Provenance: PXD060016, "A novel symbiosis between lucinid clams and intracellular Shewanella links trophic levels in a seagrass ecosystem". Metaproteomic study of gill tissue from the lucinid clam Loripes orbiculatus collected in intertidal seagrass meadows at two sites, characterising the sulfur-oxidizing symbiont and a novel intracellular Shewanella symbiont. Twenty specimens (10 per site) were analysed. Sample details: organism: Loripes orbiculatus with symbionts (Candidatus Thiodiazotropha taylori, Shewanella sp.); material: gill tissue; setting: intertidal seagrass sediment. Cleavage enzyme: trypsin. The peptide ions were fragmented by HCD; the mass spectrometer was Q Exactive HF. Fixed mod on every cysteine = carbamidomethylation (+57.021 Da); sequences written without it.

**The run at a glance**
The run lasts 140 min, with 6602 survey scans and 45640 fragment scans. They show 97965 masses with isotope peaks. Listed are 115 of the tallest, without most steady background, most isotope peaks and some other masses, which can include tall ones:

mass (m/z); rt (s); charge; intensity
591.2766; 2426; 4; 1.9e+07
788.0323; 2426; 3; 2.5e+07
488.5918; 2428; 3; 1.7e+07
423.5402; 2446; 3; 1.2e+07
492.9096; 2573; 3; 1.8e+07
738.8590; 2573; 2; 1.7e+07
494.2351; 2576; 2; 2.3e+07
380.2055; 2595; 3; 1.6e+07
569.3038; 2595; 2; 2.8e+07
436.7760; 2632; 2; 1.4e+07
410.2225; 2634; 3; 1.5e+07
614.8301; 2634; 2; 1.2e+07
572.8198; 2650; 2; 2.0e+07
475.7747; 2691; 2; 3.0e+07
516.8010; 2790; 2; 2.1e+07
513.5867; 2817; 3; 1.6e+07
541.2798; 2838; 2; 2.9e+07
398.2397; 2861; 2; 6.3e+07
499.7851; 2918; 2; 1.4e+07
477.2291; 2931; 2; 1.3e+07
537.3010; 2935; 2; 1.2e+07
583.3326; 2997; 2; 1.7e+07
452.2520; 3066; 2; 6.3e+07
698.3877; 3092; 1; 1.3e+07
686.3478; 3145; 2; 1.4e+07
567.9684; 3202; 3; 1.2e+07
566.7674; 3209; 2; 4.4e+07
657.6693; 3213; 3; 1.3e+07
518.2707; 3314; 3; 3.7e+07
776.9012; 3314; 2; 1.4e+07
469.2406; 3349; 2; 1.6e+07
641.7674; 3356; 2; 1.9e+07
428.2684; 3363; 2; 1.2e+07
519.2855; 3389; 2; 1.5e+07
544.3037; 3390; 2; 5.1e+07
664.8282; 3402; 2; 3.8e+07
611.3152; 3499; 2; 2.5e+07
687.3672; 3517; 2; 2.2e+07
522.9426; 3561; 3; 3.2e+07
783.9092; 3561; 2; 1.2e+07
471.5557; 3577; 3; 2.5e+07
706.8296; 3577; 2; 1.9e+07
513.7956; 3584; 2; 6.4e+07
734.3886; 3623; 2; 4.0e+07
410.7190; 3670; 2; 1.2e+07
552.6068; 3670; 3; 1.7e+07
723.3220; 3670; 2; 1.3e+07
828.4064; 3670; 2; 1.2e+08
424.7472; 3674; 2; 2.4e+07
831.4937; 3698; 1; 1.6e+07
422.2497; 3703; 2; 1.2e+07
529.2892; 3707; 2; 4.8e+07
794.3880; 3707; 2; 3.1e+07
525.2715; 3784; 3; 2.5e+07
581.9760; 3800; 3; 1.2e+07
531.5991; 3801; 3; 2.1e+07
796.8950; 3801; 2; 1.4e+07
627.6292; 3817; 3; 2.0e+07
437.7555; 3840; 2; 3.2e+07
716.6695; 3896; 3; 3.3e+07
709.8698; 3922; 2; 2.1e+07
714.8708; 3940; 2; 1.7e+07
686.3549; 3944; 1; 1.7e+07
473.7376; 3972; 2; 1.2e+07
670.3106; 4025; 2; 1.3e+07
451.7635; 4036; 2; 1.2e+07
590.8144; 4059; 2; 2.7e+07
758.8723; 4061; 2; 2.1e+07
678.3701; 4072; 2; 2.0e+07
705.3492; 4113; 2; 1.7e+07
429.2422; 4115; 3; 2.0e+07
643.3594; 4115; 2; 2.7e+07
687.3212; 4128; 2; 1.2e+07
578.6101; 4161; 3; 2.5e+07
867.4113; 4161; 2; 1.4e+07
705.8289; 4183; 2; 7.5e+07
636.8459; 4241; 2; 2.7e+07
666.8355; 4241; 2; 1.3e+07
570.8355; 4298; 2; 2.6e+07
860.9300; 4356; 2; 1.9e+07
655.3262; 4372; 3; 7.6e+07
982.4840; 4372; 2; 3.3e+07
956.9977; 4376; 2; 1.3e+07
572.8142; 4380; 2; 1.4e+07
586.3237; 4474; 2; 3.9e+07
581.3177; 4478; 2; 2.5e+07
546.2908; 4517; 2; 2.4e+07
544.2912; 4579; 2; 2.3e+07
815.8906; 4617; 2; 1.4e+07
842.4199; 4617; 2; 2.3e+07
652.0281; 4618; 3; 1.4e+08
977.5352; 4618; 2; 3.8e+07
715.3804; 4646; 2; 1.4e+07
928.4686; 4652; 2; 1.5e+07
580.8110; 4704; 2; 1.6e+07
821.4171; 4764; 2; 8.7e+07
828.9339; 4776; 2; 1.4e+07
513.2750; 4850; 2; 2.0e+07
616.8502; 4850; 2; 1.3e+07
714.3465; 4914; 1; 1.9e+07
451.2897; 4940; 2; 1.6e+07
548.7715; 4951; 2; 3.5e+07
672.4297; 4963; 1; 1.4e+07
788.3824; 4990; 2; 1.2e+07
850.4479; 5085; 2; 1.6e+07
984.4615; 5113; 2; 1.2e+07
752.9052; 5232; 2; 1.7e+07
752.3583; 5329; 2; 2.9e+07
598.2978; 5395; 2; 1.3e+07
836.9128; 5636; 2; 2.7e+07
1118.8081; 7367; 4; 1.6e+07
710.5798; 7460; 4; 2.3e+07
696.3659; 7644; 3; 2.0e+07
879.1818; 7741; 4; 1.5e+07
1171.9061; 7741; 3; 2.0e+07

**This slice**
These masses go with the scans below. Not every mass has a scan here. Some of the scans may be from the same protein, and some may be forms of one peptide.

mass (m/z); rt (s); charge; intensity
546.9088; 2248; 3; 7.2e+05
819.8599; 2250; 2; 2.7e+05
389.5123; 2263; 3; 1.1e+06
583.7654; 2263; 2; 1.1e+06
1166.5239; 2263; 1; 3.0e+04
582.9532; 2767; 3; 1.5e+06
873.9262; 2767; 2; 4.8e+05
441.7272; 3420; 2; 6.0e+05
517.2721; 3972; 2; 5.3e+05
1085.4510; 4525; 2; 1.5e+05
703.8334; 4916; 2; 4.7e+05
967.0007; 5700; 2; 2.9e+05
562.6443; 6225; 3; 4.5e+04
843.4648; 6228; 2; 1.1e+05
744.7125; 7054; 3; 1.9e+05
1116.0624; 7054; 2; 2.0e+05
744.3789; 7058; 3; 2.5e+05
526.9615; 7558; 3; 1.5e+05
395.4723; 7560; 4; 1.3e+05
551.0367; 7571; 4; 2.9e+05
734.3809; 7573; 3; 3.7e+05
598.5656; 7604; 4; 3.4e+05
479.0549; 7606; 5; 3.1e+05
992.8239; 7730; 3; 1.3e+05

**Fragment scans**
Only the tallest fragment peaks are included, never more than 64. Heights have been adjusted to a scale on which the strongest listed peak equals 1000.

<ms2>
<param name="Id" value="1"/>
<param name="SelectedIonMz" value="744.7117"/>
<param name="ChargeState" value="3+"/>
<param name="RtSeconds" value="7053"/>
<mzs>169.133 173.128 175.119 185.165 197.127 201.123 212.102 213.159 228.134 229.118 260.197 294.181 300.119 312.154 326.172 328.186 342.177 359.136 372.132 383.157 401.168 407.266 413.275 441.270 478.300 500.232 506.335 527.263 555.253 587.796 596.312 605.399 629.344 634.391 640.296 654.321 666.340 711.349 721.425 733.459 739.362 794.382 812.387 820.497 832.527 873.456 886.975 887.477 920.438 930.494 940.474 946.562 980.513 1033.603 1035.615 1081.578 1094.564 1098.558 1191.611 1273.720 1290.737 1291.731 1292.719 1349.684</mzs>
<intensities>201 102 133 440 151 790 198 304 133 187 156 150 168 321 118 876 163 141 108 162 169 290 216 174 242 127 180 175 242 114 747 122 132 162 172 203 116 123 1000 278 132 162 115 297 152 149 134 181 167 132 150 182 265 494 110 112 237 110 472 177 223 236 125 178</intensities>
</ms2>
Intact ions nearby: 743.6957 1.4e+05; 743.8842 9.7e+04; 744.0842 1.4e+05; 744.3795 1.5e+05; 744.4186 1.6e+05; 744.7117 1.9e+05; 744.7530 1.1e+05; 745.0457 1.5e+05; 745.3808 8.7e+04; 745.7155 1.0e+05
Candidate: DLPVDGWVGTPNCVSGVAFLK via the M+1 peak - 0.99
From: NAD(P)-binding protein (JAZ07_22905, A0A9E4N7X0, Candidatus Thiodiazotropha)
Interpreted peaks:
260.20	y2
407.27	y3
478.30	y4
634.39	y6
721.43	y7
820.50	y8
980.51	y9
1094.56	y10
1191.61	y11
596.31	y11^2+
1349.68	y13
229.12	b2
326.17	b3
587.80	y11-17^2+
666.34	y13-18^2+
201.12	a2
228.13	GVA internal
312.15	PVD internal
359.14	DGW internal
372.13	PNC internal
555.25	PVDGW internal
654.32	PVDGWV internal

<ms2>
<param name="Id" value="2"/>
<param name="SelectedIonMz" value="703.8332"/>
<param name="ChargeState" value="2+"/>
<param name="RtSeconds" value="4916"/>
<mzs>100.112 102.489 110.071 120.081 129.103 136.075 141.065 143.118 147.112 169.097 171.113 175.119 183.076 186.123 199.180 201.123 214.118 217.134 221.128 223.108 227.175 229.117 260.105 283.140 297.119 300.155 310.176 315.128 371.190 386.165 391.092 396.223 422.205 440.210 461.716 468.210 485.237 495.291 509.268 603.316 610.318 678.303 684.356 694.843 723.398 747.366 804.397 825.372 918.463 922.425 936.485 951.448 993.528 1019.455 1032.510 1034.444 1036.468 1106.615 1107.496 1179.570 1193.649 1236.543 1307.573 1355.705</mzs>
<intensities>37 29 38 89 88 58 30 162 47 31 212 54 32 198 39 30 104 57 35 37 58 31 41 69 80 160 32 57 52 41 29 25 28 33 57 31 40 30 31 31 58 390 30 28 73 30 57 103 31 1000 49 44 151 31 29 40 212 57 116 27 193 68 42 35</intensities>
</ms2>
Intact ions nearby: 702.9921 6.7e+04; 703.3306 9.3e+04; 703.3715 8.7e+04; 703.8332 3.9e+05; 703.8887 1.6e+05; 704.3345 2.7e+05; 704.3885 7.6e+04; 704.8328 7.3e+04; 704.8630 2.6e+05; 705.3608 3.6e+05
Candidate: AVEANPFPSMMGR - 0.99
From: NAD(P)-binding protein (JAZ07_22905, A0A9E4N7X0, Candidatus Thiodiazotropha)
Interpreted peaks:
175.12	y1
678.30	y6
825.37	y7
922.43	y8
461.72	y8^2+
1036.47	y9
1107.50	y10
1236.54	y11
171.11	b2
300.16	b3
371.19	b4
485.24	b5
468.21	b5-17
143.12	a2
201.12	VE-28 internal
229.12	VE internal
283.14	ANP internal
297.12	EAN-18 internal
315.13	EAN internal
120.08	immonium F

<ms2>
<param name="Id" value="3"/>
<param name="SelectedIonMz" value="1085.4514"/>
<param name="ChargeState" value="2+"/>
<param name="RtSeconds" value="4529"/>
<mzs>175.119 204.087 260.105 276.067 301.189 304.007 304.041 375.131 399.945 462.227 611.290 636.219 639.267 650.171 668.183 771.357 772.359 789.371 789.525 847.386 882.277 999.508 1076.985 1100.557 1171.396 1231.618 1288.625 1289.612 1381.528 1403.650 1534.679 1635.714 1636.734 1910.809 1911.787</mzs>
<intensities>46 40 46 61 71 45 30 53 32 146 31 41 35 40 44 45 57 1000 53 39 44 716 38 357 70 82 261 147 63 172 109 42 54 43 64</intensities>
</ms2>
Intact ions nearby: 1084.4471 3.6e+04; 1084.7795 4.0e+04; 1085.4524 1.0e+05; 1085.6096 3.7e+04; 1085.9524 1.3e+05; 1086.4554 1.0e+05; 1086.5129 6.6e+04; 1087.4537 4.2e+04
Candidate: VCDCTMDGMTPIPTEGTER - 0.99
From: NAD(P)-binding protein (JAZ07_22905, A0A9E4N7X0, Candidatus Thiodiazotropha)
Interpreted peaks:
175.12	y1
462.23	y4
789.37	y7
999.51	y9
1100.56	y10
1231.62	y11
1288.63	y12
1403.65	y13
1534.68	y14
1635.71	y15
1910.81	y17
260.11	b2
375.13	b3
636.22	b5
882.28	b7
1171.40	b10
1381.53	b12
771.36	y7-18
772.36	y7-17
276.07	CD internal

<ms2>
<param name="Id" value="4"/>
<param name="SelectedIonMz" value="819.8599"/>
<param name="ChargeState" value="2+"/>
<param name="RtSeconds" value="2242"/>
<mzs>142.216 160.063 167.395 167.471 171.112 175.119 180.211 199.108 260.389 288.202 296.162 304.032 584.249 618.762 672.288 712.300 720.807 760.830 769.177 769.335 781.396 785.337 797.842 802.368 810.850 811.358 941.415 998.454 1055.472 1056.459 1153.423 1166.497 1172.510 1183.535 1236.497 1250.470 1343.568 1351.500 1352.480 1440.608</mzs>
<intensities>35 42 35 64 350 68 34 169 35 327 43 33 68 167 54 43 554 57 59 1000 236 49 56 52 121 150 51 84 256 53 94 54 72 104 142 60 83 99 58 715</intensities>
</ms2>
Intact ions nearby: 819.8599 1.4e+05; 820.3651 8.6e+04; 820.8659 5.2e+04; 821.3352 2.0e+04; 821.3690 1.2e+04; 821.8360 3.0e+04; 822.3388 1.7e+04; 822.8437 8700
Candidate: TPPCQGGCPSGHDIR - 0.99
From: NAD(P)-binding protein (JAZ07_22905, A0A9E4N7X0, Candidatus Thiodiazotropha)
Interpreted peaks:
175.12	y1
288.20	y2
781.40	y7
941.42	y8
998.45	y9
1055.47	y10
1183.54	y11
1343.57	y12
672.29	y12^2+
1440.61	y13
720.81	y13^2+
769.34	y14^2+
199.11	b2
296.16	b3
584.25	b5
1236.50	b12
1351.50	b13
1166.50	y11-17
712.30	y13-17^2+
760.83	y14-17^2+
171.11	a2
810.85	prec-18^2+
811.36	prec-17^2+

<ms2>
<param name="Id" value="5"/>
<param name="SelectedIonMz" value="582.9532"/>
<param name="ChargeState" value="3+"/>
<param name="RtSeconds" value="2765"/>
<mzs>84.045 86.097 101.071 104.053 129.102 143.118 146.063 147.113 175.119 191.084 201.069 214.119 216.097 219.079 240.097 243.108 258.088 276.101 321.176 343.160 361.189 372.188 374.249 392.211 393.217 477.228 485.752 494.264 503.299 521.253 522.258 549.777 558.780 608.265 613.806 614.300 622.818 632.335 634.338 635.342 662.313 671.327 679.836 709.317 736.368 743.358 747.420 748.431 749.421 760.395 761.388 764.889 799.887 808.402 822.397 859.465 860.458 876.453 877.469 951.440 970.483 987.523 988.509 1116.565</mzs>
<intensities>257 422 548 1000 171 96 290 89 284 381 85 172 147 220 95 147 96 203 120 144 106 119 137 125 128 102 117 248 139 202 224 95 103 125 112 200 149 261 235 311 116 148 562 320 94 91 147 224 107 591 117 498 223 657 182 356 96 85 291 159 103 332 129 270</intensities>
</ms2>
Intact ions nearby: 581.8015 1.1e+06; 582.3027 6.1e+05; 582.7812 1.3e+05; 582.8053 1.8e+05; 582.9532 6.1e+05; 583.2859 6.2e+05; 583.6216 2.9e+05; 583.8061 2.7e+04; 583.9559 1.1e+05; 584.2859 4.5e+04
Candidate: MSGLNQEQVQEEAKR - 0.99
From: NAD(P)-binding protein (JAZ07_22905, A0A9E4N7X0, Candidatus Thiodiazotropha)
Interpreted peaks:
175.12	y1
374.25	y3
503.30	y4
632.34	y5
760.40	y6
859.47	y7
987.52	y8
494.26	y8^2+
1116.57	y9
558.78	y9^2+
622.82	y10^2+
679.84	y11^2+
764.89	y13^2+
808.40	y14^2+
219.08	b2
276.10	b3
743.36	y6-17
372.19	y6-17^2+
970.48	y8-17
485.75	y8-17^2+
549.78	y9-18^2+
613.81	y10-18^2+
614.30	y10-17^2+
671.33	y11-17^2+
799.89	y14-17^2+
201.07	b2-18
258.09	b3-18
191.08	a2
243.11	NQ internal
84.05	immonium E-18
86.10	immonium L/I
101.07	immonium Q
104.05	immonium M
Another precursor seems to contribute: ASQELIEASSK, charge 2, m/z 581.80; its peaks: y1 147.11, y3 321.18, y4 392.21, y5 521.25, y6 634.34, y7 747.42

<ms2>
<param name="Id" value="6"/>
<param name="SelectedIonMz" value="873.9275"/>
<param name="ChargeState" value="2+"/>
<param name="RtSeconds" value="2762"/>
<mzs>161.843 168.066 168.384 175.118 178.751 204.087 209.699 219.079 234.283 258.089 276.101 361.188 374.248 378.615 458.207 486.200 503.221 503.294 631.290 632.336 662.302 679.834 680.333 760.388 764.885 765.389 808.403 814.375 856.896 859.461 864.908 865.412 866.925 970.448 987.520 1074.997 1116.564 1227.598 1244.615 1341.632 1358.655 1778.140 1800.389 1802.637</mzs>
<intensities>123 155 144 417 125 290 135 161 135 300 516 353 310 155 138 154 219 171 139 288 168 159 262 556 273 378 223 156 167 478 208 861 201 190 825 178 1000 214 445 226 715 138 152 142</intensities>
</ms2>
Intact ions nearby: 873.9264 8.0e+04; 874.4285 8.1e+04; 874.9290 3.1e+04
Same neutral mass as scan 5, at another charge and at about the same time. Recurring here: scan 5's y5, y6, y7, y8, y9, y11^2+, y13^2+ and y14^2+.
Candidate: MSGLNQEQVQEEAKR - 0.99
From: NAD(P)-binding protein (JAZ07_22905, A0A9E4N7X0, Candidatus Thiodiazotropha)
Interpreted peaks:
175.12	y1
374.25	y3
503.29	y4
632.34	y5
760.39	y6
859.46	y7
987.52	y8
1116.56	y9
1244.62	y10
1358.66	y11
679.83	y11^2+
764.89	y13^2+
808.40	y14^2+
219.08	b2
276.10	b3
503.22	b5
631.29	b6
1227.60	y10-17
1341.63	y11-17
258.09	b3-18
486.20	b5-17
864.91	prec-18^2+
865.41	prec-17^2+
680.33	y11^2+ M+1
765.39	y13^2+ M+1

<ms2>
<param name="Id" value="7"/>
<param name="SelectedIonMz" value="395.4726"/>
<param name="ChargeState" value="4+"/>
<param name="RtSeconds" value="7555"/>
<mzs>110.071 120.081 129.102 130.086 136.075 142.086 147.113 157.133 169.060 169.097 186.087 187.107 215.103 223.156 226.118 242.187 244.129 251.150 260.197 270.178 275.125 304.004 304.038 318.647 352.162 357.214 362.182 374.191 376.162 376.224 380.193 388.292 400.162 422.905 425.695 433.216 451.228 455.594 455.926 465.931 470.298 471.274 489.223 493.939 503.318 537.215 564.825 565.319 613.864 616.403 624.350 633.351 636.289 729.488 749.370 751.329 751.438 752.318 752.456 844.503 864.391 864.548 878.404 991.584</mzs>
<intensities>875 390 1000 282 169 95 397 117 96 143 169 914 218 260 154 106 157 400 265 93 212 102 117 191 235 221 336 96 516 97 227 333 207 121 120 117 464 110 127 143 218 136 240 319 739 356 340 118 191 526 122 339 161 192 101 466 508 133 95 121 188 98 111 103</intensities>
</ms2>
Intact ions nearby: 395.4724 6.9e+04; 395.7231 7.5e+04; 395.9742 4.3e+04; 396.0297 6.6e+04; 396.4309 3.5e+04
Candidate: VDVHHFDLLDKLK - 0.99
From: NAD(P)-binding protein (JAZ07_22905, A0A9E4N7X0, Candidatus Thiodiazotropha)
Interpreted peaks:
147.11	y1
260.20	y2
388.29	y3
503.32	y4
616.40	y5
729.49	y6
991.58	y8
564.83	y9^2+
633.35	y10^2+
455.59	y11^3+
493.94	y12^3+
215.10	b2
451.23	b4
226.12	b4^2+
425.70	b7^2+
129.10	y1-18
130.09	y1-17
242.19	y2-18
624.35	y10-18^2+
433.22	b4-18
187.11	a2
244.13	DK internal
275.13	HH internal
352.16	DVH internal
357.21	LDK internal
374.19	VHH internal
400.16	HFD internal
470.30	LLDK internal
489.22	DVHH internal
110.07	immonium H
120.08	immonium F
455.93	y11^3+ M+1

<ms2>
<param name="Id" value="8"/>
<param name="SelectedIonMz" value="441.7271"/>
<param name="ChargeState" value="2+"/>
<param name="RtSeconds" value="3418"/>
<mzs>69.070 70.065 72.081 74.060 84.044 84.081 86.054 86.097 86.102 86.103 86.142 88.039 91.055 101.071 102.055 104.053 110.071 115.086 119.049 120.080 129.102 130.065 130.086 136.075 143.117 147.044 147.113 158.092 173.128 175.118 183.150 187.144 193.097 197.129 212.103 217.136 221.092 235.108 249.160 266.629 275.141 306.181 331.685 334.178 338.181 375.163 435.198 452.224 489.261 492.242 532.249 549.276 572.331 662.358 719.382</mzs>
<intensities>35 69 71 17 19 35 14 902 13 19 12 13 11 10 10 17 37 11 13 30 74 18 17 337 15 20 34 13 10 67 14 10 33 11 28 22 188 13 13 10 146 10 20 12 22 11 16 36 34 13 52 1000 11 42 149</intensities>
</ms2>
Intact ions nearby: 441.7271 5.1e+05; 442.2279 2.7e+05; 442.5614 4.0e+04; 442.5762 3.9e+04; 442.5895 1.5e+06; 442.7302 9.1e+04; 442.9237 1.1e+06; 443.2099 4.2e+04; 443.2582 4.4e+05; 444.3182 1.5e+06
Candidate: YGIPNYR - 0.98
From: NAD(P)-binding protein (JAZ07_22905, A0A9E4N7X0, Candidatus Thiodiazotropha)
Interpreted peaks:
175.12	y1
338.18	y2
452.22	y3
549.28	y4
275.14	y4^2+
662.36	y5
331.69	y5^2+
719.38	y6
221.09	b2
334.18	b3
158.09	y1-17
435.20	y3-17
532.25	y4-17
266.63	y4-17^2+
193.10	a2
306.18	a3
212.10	PN internal
375.16	PNY internal
70.07	immonium P
86.10	immonium L/I
136.08	immonium Y

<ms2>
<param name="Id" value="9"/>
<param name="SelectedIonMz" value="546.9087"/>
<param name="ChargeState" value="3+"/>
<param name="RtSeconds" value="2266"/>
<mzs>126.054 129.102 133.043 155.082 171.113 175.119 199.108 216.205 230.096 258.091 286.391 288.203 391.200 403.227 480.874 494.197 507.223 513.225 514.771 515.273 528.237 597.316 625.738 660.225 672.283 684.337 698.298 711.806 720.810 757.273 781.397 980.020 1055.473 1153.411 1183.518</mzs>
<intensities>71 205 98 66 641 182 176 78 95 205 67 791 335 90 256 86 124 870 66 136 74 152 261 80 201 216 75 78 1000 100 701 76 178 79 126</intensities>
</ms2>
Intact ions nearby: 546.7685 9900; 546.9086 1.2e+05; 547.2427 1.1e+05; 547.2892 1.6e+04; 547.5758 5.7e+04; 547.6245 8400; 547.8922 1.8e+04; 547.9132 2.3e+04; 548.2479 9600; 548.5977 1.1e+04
The same neutral mass as scan 4, at another charge and at about the same time. The peaks in common include scan 4's b2, y1, y2, y7, y10, y11, y12^2+ and y13^2+.
Candidate: TPPCQGGCPSGHDIR - 0.99
From: NAD(P)-binding protein (JAZ07_22905, A0A9E4N7X0, Candidatus Thiodiazotropha)
Interpreted peaks:
175.12	y1
288.20	y2
403.23	y3
597.32	y5
684.34	y6
781.40	y7
391.20	y7^2+
1055.47	y10
528.24	y10^2+
1183.52	y11
672.28	y12^2+
720.81	y13^2+
480.87	y13^3+
513.23	y14^3+
199.11	b2
698.30	b7
711.81	y13-18^2+
171.11	a2
230.10	PC-28 internal
258.09	PC internal
494.20	PSGHD internal
660.23	PCQGGC internal
133.04	immonium C(cam)

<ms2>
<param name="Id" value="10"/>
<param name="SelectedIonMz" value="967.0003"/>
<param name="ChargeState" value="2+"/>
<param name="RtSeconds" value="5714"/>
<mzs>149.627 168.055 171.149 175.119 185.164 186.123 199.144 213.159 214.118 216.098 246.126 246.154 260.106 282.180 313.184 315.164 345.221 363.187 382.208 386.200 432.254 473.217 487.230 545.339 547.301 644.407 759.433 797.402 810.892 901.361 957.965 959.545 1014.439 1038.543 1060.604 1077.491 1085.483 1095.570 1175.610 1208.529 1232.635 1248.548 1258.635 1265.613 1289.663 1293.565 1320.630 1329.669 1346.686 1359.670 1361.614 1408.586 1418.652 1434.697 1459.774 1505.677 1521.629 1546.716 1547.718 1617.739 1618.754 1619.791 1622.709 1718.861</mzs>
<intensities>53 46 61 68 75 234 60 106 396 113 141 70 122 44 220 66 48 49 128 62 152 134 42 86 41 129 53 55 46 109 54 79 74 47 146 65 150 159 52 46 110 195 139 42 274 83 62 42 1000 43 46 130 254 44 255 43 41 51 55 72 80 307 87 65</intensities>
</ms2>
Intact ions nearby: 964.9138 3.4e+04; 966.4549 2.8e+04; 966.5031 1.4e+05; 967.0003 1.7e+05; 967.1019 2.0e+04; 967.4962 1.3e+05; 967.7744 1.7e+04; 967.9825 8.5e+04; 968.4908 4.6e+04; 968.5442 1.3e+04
Candidate: NVVCIGGGDTSIDVISVAR via the M+1 peak - 0.99
From: NAD(P)-binding protein (JAZ07_22905, A0A9E4N7X0, Candidatus Thiodiazotropha)
Interpreted peaks:
175.12	y1
246.15	y2
345.22	y3
432.25	y4
545.34	y5
644.41	y6
759.43	y7
959.55	y9
1060.60	y10
1175.61	y11
1232.64	y12
1289.66	y13
1346.69	y14
1459.77	y15
1619.79	y16
1718.86	y17
214.12	b2
313.18	b3
473.22	b4
1329.67	y14-17
186.12	a2
957.97	prec-17^2+
171.15	VV-28 internal
185.16	VI-28 internal
199.14	VV internal
213.16	VI internal
260.11	VC internal

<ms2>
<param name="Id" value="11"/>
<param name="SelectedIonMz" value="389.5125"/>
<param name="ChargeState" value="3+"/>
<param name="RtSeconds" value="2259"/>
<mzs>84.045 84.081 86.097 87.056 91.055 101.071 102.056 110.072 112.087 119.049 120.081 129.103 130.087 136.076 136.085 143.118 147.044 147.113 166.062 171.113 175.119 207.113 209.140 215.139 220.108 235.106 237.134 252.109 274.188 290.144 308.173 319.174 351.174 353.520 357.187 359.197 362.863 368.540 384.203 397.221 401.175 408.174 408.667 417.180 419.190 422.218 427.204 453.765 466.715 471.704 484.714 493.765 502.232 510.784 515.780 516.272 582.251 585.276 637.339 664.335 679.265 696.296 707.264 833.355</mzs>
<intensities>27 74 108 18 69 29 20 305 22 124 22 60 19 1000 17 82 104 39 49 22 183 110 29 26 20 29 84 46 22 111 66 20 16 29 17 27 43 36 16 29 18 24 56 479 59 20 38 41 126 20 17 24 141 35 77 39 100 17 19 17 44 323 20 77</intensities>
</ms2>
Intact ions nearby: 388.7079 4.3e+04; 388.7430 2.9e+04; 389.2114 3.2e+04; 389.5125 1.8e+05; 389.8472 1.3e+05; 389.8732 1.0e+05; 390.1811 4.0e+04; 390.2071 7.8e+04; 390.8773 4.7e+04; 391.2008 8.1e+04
Candidate: YAVHNYEDR - 0.99
From: NAD(P)-binding protein (JAZ07_22905, A0A9E4N7X0, Candidatus Thiodiazotropha)
Interpreted peaks:
175.12	y1
290.14	y2
419.19	y3
582.25	y4
696.30	y5
833.36	y6
417.18	y6^2+
466.72	y7^2+
502.23	y8^2+
235.11	b2
585.28	b5
401.18	y3-18
679.27	y5-17
408.17	y6-18^2+
408.67	y6-17^2+
207.11	a2
143.12	AV-28 internal
171.11	AV internal
209.14	VH-28 internal
237.13	VH internal
252.11	HN internal
308.17	AVH internal
351.17	VHN internal
422.22	AVHN internal
84.05	immonium E-18
87.06	immonium N
102.06	immonium E
110.07	immonium H
112.09	immonium R-17
136.08	immonium Y

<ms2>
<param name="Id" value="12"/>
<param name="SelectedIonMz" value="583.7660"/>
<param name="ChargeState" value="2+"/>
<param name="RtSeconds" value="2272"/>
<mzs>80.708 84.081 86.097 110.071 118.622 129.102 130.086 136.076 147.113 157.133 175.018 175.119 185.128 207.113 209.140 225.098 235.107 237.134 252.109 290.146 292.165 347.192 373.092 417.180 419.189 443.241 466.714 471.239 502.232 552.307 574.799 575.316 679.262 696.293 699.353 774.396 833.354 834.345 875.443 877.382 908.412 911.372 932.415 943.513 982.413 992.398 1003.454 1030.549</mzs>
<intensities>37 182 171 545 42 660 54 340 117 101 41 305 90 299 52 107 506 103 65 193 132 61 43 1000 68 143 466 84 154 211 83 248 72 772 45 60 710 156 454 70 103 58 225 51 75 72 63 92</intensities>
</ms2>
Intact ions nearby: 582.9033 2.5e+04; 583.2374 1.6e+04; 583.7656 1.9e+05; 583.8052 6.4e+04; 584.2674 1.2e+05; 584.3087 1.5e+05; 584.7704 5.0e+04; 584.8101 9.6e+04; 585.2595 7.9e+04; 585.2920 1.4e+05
The same neutral mass as scan 11, at another charge and at about the same time. Recurring here: that scan's y1, y2, y3, y5, y6, y6^2+, y7^2+ and y8^2+.
Candidate: YAVHNYEDR - 0.99
From: NAD(P)-binding protein (JAZ07_22905, A0A9E4N7X0, Candidatus Thiodiazotropha)
Interpreted peaks:
175.12	y1
290.15	y2
419.19	y3
696.29	y5
833.35	y6
417.18	y6^2+
932.42	y7
466.71	y7^2+
1003.45	y8
502.23	y8^2+
235.11	b2
471.24	b4
877.38	b7
679.26	y5-17
207.11	a2
443.24	a4
209.14	VH-28 internal
237.13	VH internal
252.11	HN internal
110.07	immonium H
136.08	immonium Y

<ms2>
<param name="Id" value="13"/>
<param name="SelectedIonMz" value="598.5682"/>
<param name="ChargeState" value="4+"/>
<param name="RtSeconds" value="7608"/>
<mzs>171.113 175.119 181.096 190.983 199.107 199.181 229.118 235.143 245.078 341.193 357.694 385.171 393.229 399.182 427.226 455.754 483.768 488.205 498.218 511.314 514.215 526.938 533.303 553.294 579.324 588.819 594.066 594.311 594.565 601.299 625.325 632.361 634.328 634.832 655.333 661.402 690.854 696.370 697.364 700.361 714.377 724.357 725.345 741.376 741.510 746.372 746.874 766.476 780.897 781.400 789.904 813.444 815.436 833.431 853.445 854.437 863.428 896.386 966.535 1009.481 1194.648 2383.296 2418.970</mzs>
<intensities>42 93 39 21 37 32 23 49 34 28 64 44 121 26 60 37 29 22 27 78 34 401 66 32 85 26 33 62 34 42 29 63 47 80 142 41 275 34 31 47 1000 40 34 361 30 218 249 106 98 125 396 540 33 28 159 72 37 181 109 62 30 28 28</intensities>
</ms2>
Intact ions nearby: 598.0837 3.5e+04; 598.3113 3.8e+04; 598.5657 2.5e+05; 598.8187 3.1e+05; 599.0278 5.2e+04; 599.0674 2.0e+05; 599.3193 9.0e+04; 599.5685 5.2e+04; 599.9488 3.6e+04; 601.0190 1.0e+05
Candidate: LLRSEDVPTADEVLHHFKER - 0.99
From: NAD(P)-binding protein (JAZ07_22905, A0A9E4N7X0, Candidatus Thiodiazotropha)
Interpreted peaks:
175.12	y1
579.32	y4
853.45	y6
427.23	y6^2+
966.54	y7
483.77	y7^2+
533.30	y8^2+
1194.65	y9
655.33	y10^2+
690.85	y11^2+
741.38	y12^2+
789.90	y13^2+
526.94	y13^3+
714.38	b6
357.69	b6^2+
813.44	b7
455.75	b8^2+
588.82	y9-18^2+
780.90	y13-18^2+
781.40	y13-17^2+
696.37	b6-18
199.18	a2
594.07	prec-18^4+
594.31	prec-17^4+
171.11	PT-28 internal
181.10	PT-18 internal
199.11	PT internal
229.12	EV internal
245.08	ED internal
385.17	PTAD internal
514.22	PTADE internal
594.57	prec-17^4+ M+1

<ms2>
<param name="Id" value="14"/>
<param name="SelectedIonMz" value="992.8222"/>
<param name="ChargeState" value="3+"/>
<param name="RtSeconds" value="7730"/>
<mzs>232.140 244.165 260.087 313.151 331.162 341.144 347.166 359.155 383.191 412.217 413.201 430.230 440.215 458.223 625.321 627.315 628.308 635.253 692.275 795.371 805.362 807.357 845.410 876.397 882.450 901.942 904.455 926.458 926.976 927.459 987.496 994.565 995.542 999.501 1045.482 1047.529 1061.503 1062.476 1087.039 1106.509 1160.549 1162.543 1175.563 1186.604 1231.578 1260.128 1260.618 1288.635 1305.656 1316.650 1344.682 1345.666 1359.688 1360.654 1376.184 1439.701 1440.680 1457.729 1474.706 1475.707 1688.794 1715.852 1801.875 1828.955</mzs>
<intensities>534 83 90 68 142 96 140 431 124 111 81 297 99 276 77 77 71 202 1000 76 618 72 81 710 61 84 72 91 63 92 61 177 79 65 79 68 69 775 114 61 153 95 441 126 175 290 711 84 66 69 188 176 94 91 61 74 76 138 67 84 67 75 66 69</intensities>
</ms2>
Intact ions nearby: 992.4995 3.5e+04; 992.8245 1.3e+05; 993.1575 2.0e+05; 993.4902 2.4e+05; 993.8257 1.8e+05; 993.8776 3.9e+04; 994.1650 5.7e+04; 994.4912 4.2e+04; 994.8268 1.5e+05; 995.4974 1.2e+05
Candidate: VGSDVPVADLEKEYDAILWALGCQN[Deamidated]GR - 0.99
From: NAD(P)-binding protein (JAZ07_22905, A0A9E4N7X0, Candidatus Thiodiazotropha)
Interpreted peaks:
232.14	y2
347.17	y3
635.25	y5
692.28	y6
805.36	y7
876.40	y8
1062.48	y9
1175.56	y10
1288.64	y11
1359.69	y12
1474.71	y13
359.16	b4
458.22	b5
1688.79	b16
1801.88	b17
341.14	b4-18
440.22	b5-18
331.16	a4
430.23	a5
260.09	GSD internal
383.19	PVAD internal
625.32	PVADLE internal
1475.71	y13 M+1

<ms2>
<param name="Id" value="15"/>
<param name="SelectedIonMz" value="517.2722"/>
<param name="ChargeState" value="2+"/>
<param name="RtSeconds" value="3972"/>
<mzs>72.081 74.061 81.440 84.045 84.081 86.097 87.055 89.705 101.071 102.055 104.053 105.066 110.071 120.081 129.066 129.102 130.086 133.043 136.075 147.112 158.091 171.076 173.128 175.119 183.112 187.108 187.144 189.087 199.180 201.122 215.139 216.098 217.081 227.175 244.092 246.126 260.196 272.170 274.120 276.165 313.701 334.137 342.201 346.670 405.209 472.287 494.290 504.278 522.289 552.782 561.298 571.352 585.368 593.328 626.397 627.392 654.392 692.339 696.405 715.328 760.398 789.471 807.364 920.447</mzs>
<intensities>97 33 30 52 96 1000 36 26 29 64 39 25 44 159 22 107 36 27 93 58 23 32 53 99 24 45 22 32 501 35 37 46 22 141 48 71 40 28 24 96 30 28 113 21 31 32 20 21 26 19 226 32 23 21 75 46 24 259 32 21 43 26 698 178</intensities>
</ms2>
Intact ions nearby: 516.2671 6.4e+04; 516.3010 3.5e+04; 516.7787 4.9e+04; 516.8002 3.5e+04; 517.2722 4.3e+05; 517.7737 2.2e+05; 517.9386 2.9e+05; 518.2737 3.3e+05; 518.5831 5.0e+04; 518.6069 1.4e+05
Candidate: ILDMGVETR - 0.99
From: NAD(P)-binding protein (JAZ07_22905, A0A9E4N7X0, Candidatus Thiodiazotropha)
Interpreted peaks:
175.12	y1
276.17	y2
405.21	y3
504.28	y4
561.30	y5
692.34	y6
346.67	y6^2+
807.36	y7
920.45	y8
227.18	b2
342.20	b3
158.09	y1-17
199.18	a2
72.08	immonium V
74.06	immonium T
84.05	immonium E-18
86.10	immonium L/I
102.06	immonium E
104.05	immonium M

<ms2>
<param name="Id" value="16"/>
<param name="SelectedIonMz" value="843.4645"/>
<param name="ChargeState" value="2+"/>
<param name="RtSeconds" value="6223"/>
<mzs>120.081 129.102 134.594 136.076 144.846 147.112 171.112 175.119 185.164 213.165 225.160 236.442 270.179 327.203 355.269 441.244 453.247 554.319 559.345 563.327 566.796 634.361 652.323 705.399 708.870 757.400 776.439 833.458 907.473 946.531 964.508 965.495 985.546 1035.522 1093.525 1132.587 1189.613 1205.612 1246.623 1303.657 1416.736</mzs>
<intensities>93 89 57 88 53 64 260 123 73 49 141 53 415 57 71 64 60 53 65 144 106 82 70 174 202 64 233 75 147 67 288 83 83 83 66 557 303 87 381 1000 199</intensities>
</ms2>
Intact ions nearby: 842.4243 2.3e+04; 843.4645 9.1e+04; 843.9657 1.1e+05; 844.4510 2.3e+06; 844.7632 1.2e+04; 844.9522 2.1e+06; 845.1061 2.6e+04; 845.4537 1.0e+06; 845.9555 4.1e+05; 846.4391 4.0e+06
Candidate: VAVIGGGPAGMAAAFQLR - 0.99
From: NAD(P)-binding protein (JAZ07_22905, A0A9E4N7X0, Candidatus Thiodiazotropha)
Interpreted peaks:
175.12	y1
563.33	y4
634.36	y5
705.40	y6
776.44	y7
907.47	y8
964.51	y9
1035.52	y10
1132.59	y11
566.80	y11^2+
1189.61	y12
1246.62	y13
1303.66	y14
652.32	y14^2+
1416.74	y15
708.87	y15^2+
171.11	b2
270.18	b3
554.32	b7
327.20	VIGG internal
120.08	immonium F

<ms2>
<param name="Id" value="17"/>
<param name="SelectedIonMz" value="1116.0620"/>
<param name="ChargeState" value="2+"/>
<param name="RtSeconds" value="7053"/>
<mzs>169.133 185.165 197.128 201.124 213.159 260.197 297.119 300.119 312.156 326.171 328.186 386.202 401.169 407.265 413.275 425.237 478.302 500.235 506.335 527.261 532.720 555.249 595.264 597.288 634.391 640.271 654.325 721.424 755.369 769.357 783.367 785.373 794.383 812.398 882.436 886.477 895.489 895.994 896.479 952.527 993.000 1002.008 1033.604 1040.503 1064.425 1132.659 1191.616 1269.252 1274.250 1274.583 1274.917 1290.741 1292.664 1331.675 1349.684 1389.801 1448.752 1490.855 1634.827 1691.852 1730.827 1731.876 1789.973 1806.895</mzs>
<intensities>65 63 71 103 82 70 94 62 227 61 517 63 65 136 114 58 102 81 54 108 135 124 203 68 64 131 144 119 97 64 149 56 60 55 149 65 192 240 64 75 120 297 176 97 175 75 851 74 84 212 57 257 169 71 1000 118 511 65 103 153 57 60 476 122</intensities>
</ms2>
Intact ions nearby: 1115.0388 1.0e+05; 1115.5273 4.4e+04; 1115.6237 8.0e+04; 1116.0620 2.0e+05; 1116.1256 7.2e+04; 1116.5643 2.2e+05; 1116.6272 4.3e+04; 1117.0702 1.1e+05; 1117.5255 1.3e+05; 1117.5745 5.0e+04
Candidate: DLPVDGWVGTPNCVSGVAFLK - 0.99
From: NAD(P)-binding protein (JAZ07_22905, A0A9E4N7X0, Candidatus Thiodiazotropha)
Interpreted peaks:
260.20	y2
407.27	y3
478.30	y4
634.39	y6
721.42	y7
1191.62	y11
1292.66	y12
1349.68	y13
1448.75	y14
1634.83	y15
1691.85	y16
1806.90	y17
1002.01	y19^2+
326.17	b3
425.24	b4
597.29	b6
783.37	b7
882.44	b8
1040.50	b10
1331.68	y13-18
993.00	y19-18^2+
201.12	a2
755.37	a7
169.13	PV-28 internal
197.13	PV internal
312.16	PVD internal
654.33	PVDGWV internal

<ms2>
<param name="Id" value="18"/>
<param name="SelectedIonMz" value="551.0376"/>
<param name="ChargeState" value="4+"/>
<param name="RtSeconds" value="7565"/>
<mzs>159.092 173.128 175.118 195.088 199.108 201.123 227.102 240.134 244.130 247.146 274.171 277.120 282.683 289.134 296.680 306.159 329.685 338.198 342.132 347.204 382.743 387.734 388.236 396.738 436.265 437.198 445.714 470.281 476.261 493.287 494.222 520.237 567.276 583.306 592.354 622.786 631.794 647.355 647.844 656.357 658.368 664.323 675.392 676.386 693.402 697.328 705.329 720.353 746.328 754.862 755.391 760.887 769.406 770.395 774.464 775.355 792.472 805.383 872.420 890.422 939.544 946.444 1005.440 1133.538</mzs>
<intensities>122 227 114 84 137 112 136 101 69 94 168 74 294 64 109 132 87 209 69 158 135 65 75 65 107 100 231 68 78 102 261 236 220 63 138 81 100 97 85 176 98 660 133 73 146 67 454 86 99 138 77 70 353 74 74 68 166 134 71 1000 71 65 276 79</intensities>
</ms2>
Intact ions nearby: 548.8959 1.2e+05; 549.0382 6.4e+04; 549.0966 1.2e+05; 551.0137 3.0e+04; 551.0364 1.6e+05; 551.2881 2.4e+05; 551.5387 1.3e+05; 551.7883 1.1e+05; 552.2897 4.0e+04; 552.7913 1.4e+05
Candidate: KLGHGVTVFEKDPELGGMMR - 0.99
From: NAD(P)-binding protein (JAZ07_22905, A0A9E4N7X0, Candidatus Thiodiazotropha)
Interpreted peaks:
175.12	y1
306.16	y2
437.20	y3
494.22	y4
664.32	y6
890.42	y8
445.71	y8^2+
1005.44	y9
1133.54	y10
567.28	y10^2+
631.79	y11^2+
705.33	y12^2+
754.86	y13^2+
805.38	y14^2+
436.27	b4
493.29	b5
247.15	b5^2+
592.35	b6
296.68	b6^2+
693.40	b7
347.20	b7^2+
792.47	b8
396.74	b8^2+
939.54	b9
656.36	b12^2+
769.41	b14^2+
289.13	y2-17
775.36	y7-18
622.79	y11-18^2+
476.26	b5-17
675.39	b7-18
338.20	b7-18^2+
774.46	b8-18
387.73	b8-18^2+
647.36	b12-18^2+
647.84	b12-17^2+
760.89	b14-17^2+
173.13	VT-28 internal
195.09	GH internal
199.11	PE-28 internal
201.12	VT internal
227.10	PE internal
244.13	KD internal
277.12	FE internal
520.24	FEKD internal

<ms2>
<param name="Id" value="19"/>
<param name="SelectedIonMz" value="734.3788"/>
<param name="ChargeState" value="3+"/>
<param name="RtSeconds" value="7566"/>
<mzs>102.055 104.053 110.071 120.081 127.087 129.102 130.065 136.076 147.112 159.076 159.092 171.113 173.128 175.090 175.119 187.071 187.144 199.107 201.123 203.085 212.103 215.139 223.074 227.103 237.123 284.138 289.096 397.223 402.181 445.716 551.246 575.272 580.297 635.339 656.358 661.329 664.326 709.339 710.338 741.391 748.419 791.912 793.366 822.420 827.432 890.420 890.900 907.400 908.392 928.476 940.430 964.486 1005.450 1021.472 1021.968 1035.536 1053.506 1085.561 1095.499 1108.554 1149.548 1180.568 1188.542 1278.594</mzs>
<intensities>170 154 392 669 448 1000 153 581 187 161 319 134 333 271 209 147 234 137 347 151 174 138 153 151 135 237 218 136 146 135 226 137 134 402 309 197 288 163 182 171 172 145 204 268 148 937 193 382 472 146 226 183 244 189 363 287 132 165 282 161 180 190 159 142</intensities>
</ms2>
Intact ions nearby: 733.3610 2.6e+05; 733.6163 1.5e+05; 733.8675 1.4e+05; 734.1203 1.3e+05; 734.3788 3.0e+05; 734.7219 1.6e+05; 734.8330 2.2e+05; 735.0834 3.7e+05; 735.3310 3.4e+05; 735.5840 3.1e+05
The same neutral mass as scan 18, in a different charge state and at about the same time. Recurring here: scan 18's b12^2+, y1, y6, y8, y8^2+ and y9.
Candidate: KLGHGVTVFEKDPELGGMMR - 0.90
From: NAD(P)-binding protein (JAZ07_22905, A0A9E4N7X0, Candidatus Thiodiazotropha)
Interpreted peaks:
175.12	y1
551.25	y5
664.33	y6
793.37	y7
890.42	y8
445.72	y8^2+
1005.45	y9
656.36	b12^2+
102.06	immonium E
104.05	immonium M
110.07	immonium H
120.08	immonium F

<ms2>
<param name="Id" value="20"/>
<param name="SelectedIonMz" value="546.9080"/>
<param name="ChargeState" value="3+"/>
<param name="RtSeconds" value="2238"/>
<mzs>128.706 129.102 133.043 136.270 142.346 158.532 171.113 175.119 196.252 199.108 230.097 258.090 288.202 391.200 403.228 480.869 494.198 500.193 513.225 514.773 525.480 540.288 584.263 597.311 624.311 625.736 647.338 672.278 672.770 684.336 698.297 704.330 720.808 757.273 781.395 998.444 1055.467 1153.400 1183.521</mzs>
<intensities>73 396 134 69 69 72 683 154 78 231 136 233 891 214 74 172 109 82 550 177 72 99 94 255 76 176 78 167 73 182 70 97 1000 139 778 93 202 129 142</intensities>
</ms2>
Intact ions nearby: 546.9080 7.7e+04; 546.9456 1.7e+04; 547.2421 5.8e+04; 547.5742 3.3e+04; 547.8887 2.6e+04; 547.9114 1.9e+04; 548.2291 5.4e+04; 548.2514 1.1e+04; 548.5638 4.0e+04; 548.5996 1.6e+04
Same precursor as scan 9 and at about the same time. Recurring here: that scan's y6, y7, y7^2+, y10, y11, y12^2+, y13^2+ and y14^3+.
Candidate: TPPCQGGCPSGHDIR - 0.99
From: NAD(P)-binding protein (JAZ07_22905, A0A9E4N7X0, Candidatus Thiodiazotropha)
Interpreted peaks:
175.12	y1
288.20	y2
403.23	y3
540.29	y4
597.31	y5
684.34	y6
781.40	y7
391.20	y7^2+
998.44	y9
1055.47	y10
1183.52	y11
672.28	y12^2+
720.81	y13^2+
513.23	y14^3+
199.11	b2
698.30	b7
171.11	a2
230.10	PC-28 internal
258.09	PC internal
494.20	PSGHD internal
500.19	PCQGG internal
133.04	immonium C(cam)

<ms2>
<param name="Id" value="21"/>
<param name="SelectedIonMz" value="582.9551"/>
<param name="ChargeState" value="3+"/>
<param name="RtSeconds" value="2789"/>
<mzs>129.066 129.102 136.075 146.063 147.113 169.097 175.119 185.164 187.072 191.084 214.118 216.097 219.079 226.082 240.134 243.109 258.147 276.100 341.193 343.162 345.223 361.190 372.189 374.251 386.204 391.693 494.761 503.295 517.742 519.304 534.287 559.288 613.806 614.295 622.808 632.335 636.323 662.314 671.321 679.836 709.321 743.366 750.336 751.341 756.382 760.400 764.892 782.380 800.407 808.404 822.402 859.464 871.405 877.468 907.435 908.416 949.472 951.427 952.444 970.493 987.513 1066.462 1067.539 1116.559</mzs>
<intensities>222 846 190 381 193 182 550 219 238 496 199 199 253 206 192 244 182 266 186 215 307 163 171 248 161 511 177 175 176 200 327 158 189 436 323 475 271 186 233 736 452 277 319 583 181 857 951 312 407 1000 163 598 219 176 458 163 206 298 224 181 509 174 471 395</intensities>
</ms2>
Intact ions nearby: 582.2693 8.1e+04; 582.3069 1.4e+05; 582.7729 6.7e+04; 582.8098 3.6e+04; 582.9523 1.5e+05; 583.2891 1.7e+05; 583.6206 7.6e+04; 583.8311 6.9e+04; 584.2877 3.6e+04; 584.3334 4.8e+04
The same neutral mass as scan 6, in a different charge state and at about the same time. Shared peaks include scan 6's y5, y6, y7, y8, y9, y11^2+, y13^2+ and y14^2+.
Candidate: MSGLNQEQVQEEAKR - 0.99
From: NAD(P)-binding protein (JAZ07_22905, A0A9E4N7X0, Candidatus Thiodiazotropha)
Interpreted peaks:
175.12	y1
374.25	y3
503.30	y4
632.34	y5
760.40	y6
859.46	y7
987.51	y8
1116.56	y9
622.81	y10^2+
679.84	y11^2+
764.89	y13^2+
808.40	y14^2+
219.08	b2
276.10	b3
743.37	y6-17
372.19	y6-17^2+
970.49	y8-17
613.81	y10-18^2+
614.30	y10-17^2+
671.32	y11-17^2+
756.38	y13-17^2+
191.08	a2
240.13	SGL-18 internal
243.11	NQ internal
258.15	SGL internal

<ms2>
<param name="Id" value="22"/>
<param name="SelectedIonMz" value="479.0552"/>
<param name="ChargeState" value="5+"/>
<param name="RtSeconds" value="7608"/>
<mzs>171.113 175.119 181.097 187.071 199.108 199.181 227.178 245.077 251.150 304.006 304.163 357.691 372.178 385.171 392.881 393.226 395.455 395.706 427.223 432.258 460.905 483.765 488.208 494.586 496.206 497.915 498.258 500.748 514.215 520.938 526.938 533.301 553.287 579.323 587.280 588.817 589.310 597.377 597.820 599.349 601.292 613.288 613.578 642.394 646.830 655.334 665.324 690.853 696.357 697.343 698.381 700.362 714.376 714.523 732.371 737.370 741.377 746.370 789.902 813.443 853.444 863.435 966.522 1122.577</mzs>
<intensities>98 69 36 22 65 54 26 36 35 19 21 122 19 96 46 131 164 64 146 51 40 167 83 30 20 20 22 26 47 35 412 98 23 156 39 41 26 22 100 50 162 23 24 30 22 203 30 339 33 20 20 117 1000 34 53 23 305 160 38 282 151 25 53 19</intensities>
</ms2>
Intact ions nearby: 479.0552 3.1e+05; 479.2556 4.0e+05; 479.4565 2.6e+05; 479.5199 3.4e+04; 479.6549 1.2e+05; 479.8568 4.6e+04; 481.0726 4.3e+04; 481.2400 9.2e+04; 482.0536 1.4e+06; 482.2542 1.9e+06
The same neutral mass as scan 13, at another charge and at about the same time. The peaks in common include that scan's y7, y7^2+, y8^2+, y10^2+, y11^2+, y12^2+, y13^2+ and y13^3+.
Candidate: LLRSEDVPTADEVLHHFKER - 0.99
From: NAD(P)-binding protein (JAZ07_22905, A0A9E4N7X0, Candidatus Thiodiazotropha)
Interpreted peaks:
175.12	y1
304.16	y2
432.26	y3
579.32	y4
853.44	y6
427.22	y6^2+
966.52	y7
483.77	y7^2+
533.30	y8^2+
597.82	y9^2+
655.33	y10^2+
690.85	y11^2+
460.91	y11^3+
741.38	y12^2+
494.59	y12^3+
789.90	y13^2+
526.94	y13^3+
227.18	b2
599.35	b5
714.38	b6
357.69	b6^2+
813.44	b7
588.82	y9-18^2+
589.31	y9-17^2+
732.37	y12-18^2+
697.34	b6-17
199.18	a2
171.11	PT-28 internal
181.10	PT-18 internal
187.07	AD internal
199.11	PT internal
245.08	ED internal
251.15	LH internal
385.17	PTAD internal
488.21	RSED internal
514.22	PTADE internal

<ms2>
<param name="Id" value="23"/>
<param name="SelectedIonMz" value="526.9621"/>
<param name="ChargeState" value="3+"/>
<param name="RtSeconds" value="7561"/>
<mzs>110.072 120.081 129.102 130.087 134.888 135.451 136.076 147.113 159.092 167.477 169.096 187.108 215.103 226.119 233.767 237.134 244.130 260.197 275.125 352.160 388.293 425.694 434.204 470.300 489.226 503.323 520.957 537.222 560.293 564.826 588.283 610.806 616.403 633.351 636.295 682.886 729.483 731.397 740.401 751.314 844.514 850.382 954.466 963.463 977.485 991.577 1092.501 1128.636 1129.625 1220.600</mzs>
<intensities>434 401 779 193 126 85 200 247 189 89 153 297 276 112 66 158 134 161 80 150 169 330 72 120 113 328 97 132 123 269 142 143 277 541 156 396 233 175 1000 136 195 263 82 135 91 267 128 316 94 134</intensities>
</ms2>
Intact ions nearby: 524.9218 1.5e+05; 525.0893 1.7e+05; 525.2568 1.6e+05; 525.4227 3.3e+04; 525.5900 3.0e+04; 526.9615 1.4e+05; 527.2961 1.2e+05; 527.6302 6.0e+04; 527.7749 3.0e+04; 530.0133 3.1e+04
Same neutral mass as scan 7, in a different charge state and at about the same time. Shared peaks include scan 7's y2, y3, y4, y5, y6, y8, y9^2+ and y10^2+.
Candidate: VDVHHFDLLDKLK - 0.99
From: NAD(P)-binding protein (JAZ07_22905, A0A9E4N7X0, Candidatus Thiodiazotropha)
Interpreted peaks:
147.11	y1
260.20	y2
388.29	y3
503.32	y4
616.40	y5
729.48	y6
844.51	y7
991.58	y8
1128.64	y9
564.83	y9^2+
633.35	y10^2+
682.89	y11^2+
740.40	y12^2+
215.10	b2
226.12	b4^2+
588.28	b5
850.38	b7
425.69	b7^2+
963.46	b8
129.10	y1-18
130.09	y1-17
731.40	y12-18^2+
187.11	a2
560.29	a5
520.96	prec-18^3+
237.13	VH internal
244.13	DK internal
275.13	HH internal
352.16	DVH internal
470.30	LLDK internal
537.22	HHFD internal
110.07	immonium H
120.08	immonium F

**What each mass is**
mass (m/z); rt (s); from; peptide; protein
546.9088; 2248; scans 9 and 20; TPPCQGGCPSGHDIR; NAD(P)-binding protein (A0A9E4N7X0)
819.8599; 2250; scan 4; TPPCQGGCPSGHDIR; NAD(P)-binding protein (A0A9E4N7X0)
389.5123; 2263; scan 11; YAVHNYEDR; NAD(P)-binding protein (A0A9E4N7X0)
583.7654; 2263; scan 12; YAVHNYEDR; NAD(P)-binding protein (A0A9E4N7X0)
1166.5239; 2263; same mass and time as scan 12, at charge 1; YAVHNYEDR; NAD(P)-binding protein (A0A9E4N7X0)
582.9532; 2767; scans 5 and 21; MSGLNQEQVQEEAKR; NAD(P)-binding protein (A0A9E4N7X0)
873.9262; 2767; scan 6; MSGLNQEQVQEEAKR; NAD(P)-binding protein (A0A9E4N7X0)
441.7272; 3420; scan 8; YGIPNYR; NAD(P)-binding protein (A0A9E4N7X0)
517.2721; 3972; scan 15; ILDMGVETR; NAD(P)-binding protein (A0A9E4N7X0)
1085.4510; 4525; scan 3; VCDCTMDGMTPIPTEGTER; NAD(P)-binding protein (A0A9E4N7X0)
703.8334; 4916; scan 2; AVEANPFPSMMGR; NAD(P)-binding protein (A0A9E4N7X0)
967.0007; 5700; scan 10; NVVCIGGGDTSIDVISVAR via the M+1 peak; NAD(P)-binding protein (A0A9E4N7X0)
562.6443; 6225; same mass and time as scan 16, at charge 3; VAVIGGGPAGMAAAFQLR; NAD(P)-binding protein (A0A9E4N7X0)
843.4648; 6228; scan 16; VAVIGGGPAGMAAAFQLR; NAD(P)-binding protein (A0A9E4N7X0)
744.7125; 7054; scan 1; DLPVDGWVGTPNCVSGVAFLK via the M+1 peak; NAD(P)-binding protein (A0A9E4N7X0)
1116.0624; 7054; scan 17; DLPVDGWVGTPNCVSGVAFLK; NAD(P)-binding protein (A0A9E4N7X0)
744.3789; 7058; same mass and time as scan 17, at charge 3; DLPVDGWVGTPNCVSGVAFLK; NAD(P)-binding protein (A0A9E4N7X0)
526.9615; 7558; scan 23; VDVHHFDLLDKLK; NAD(P)-binding protein (A0A9E4N7X0)
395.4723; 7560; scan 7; VDVHHFDLLDKLK; NAD(P)-binding protein (A0A9E4N7X0)
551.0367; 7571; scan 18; KLGHGVTVFEKDPELGGMMR; NAD(P)-binding protein (A0A9E4N7X0)
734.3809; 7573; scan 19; KLGHGVTVFEKDPELGGMMR; NAD(P)-binding protein (A0A9E4N7X0)
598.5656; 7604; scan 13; LLRSEDVPTADEVLHHFKER; NAD(P)-binding protein (A0A9E4N7X0)
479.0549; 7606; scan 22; LLRSEDVPTADEVLHHFKER; NAD(P)-binding protein (A0A9E4N7X0)
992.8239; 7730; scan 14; VGSDVPVADLEKEYDAILWALGCQN[Deamidated]GR; NAD(P)-binding protein (A0A9E4N7X0)

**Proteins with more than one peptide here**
- Scans 1, 2, 3, 4, 5, 6, 7, 8, 9, 10, 11, 12, 13, 14, 15, 16, 17, 18, 19, 20, 21, 22 and 23: 14 peptides of NAD(P)-binding protein (JAZ07_22905, A0A9E4N7X0, Candidatus Thiodiazotropha). These scans cover residues 47-61, 87-99, 148-192, 205-213, 218-265, 278-296, 381-399, 484-496, 520-528 and 550-584 of its 648 residues.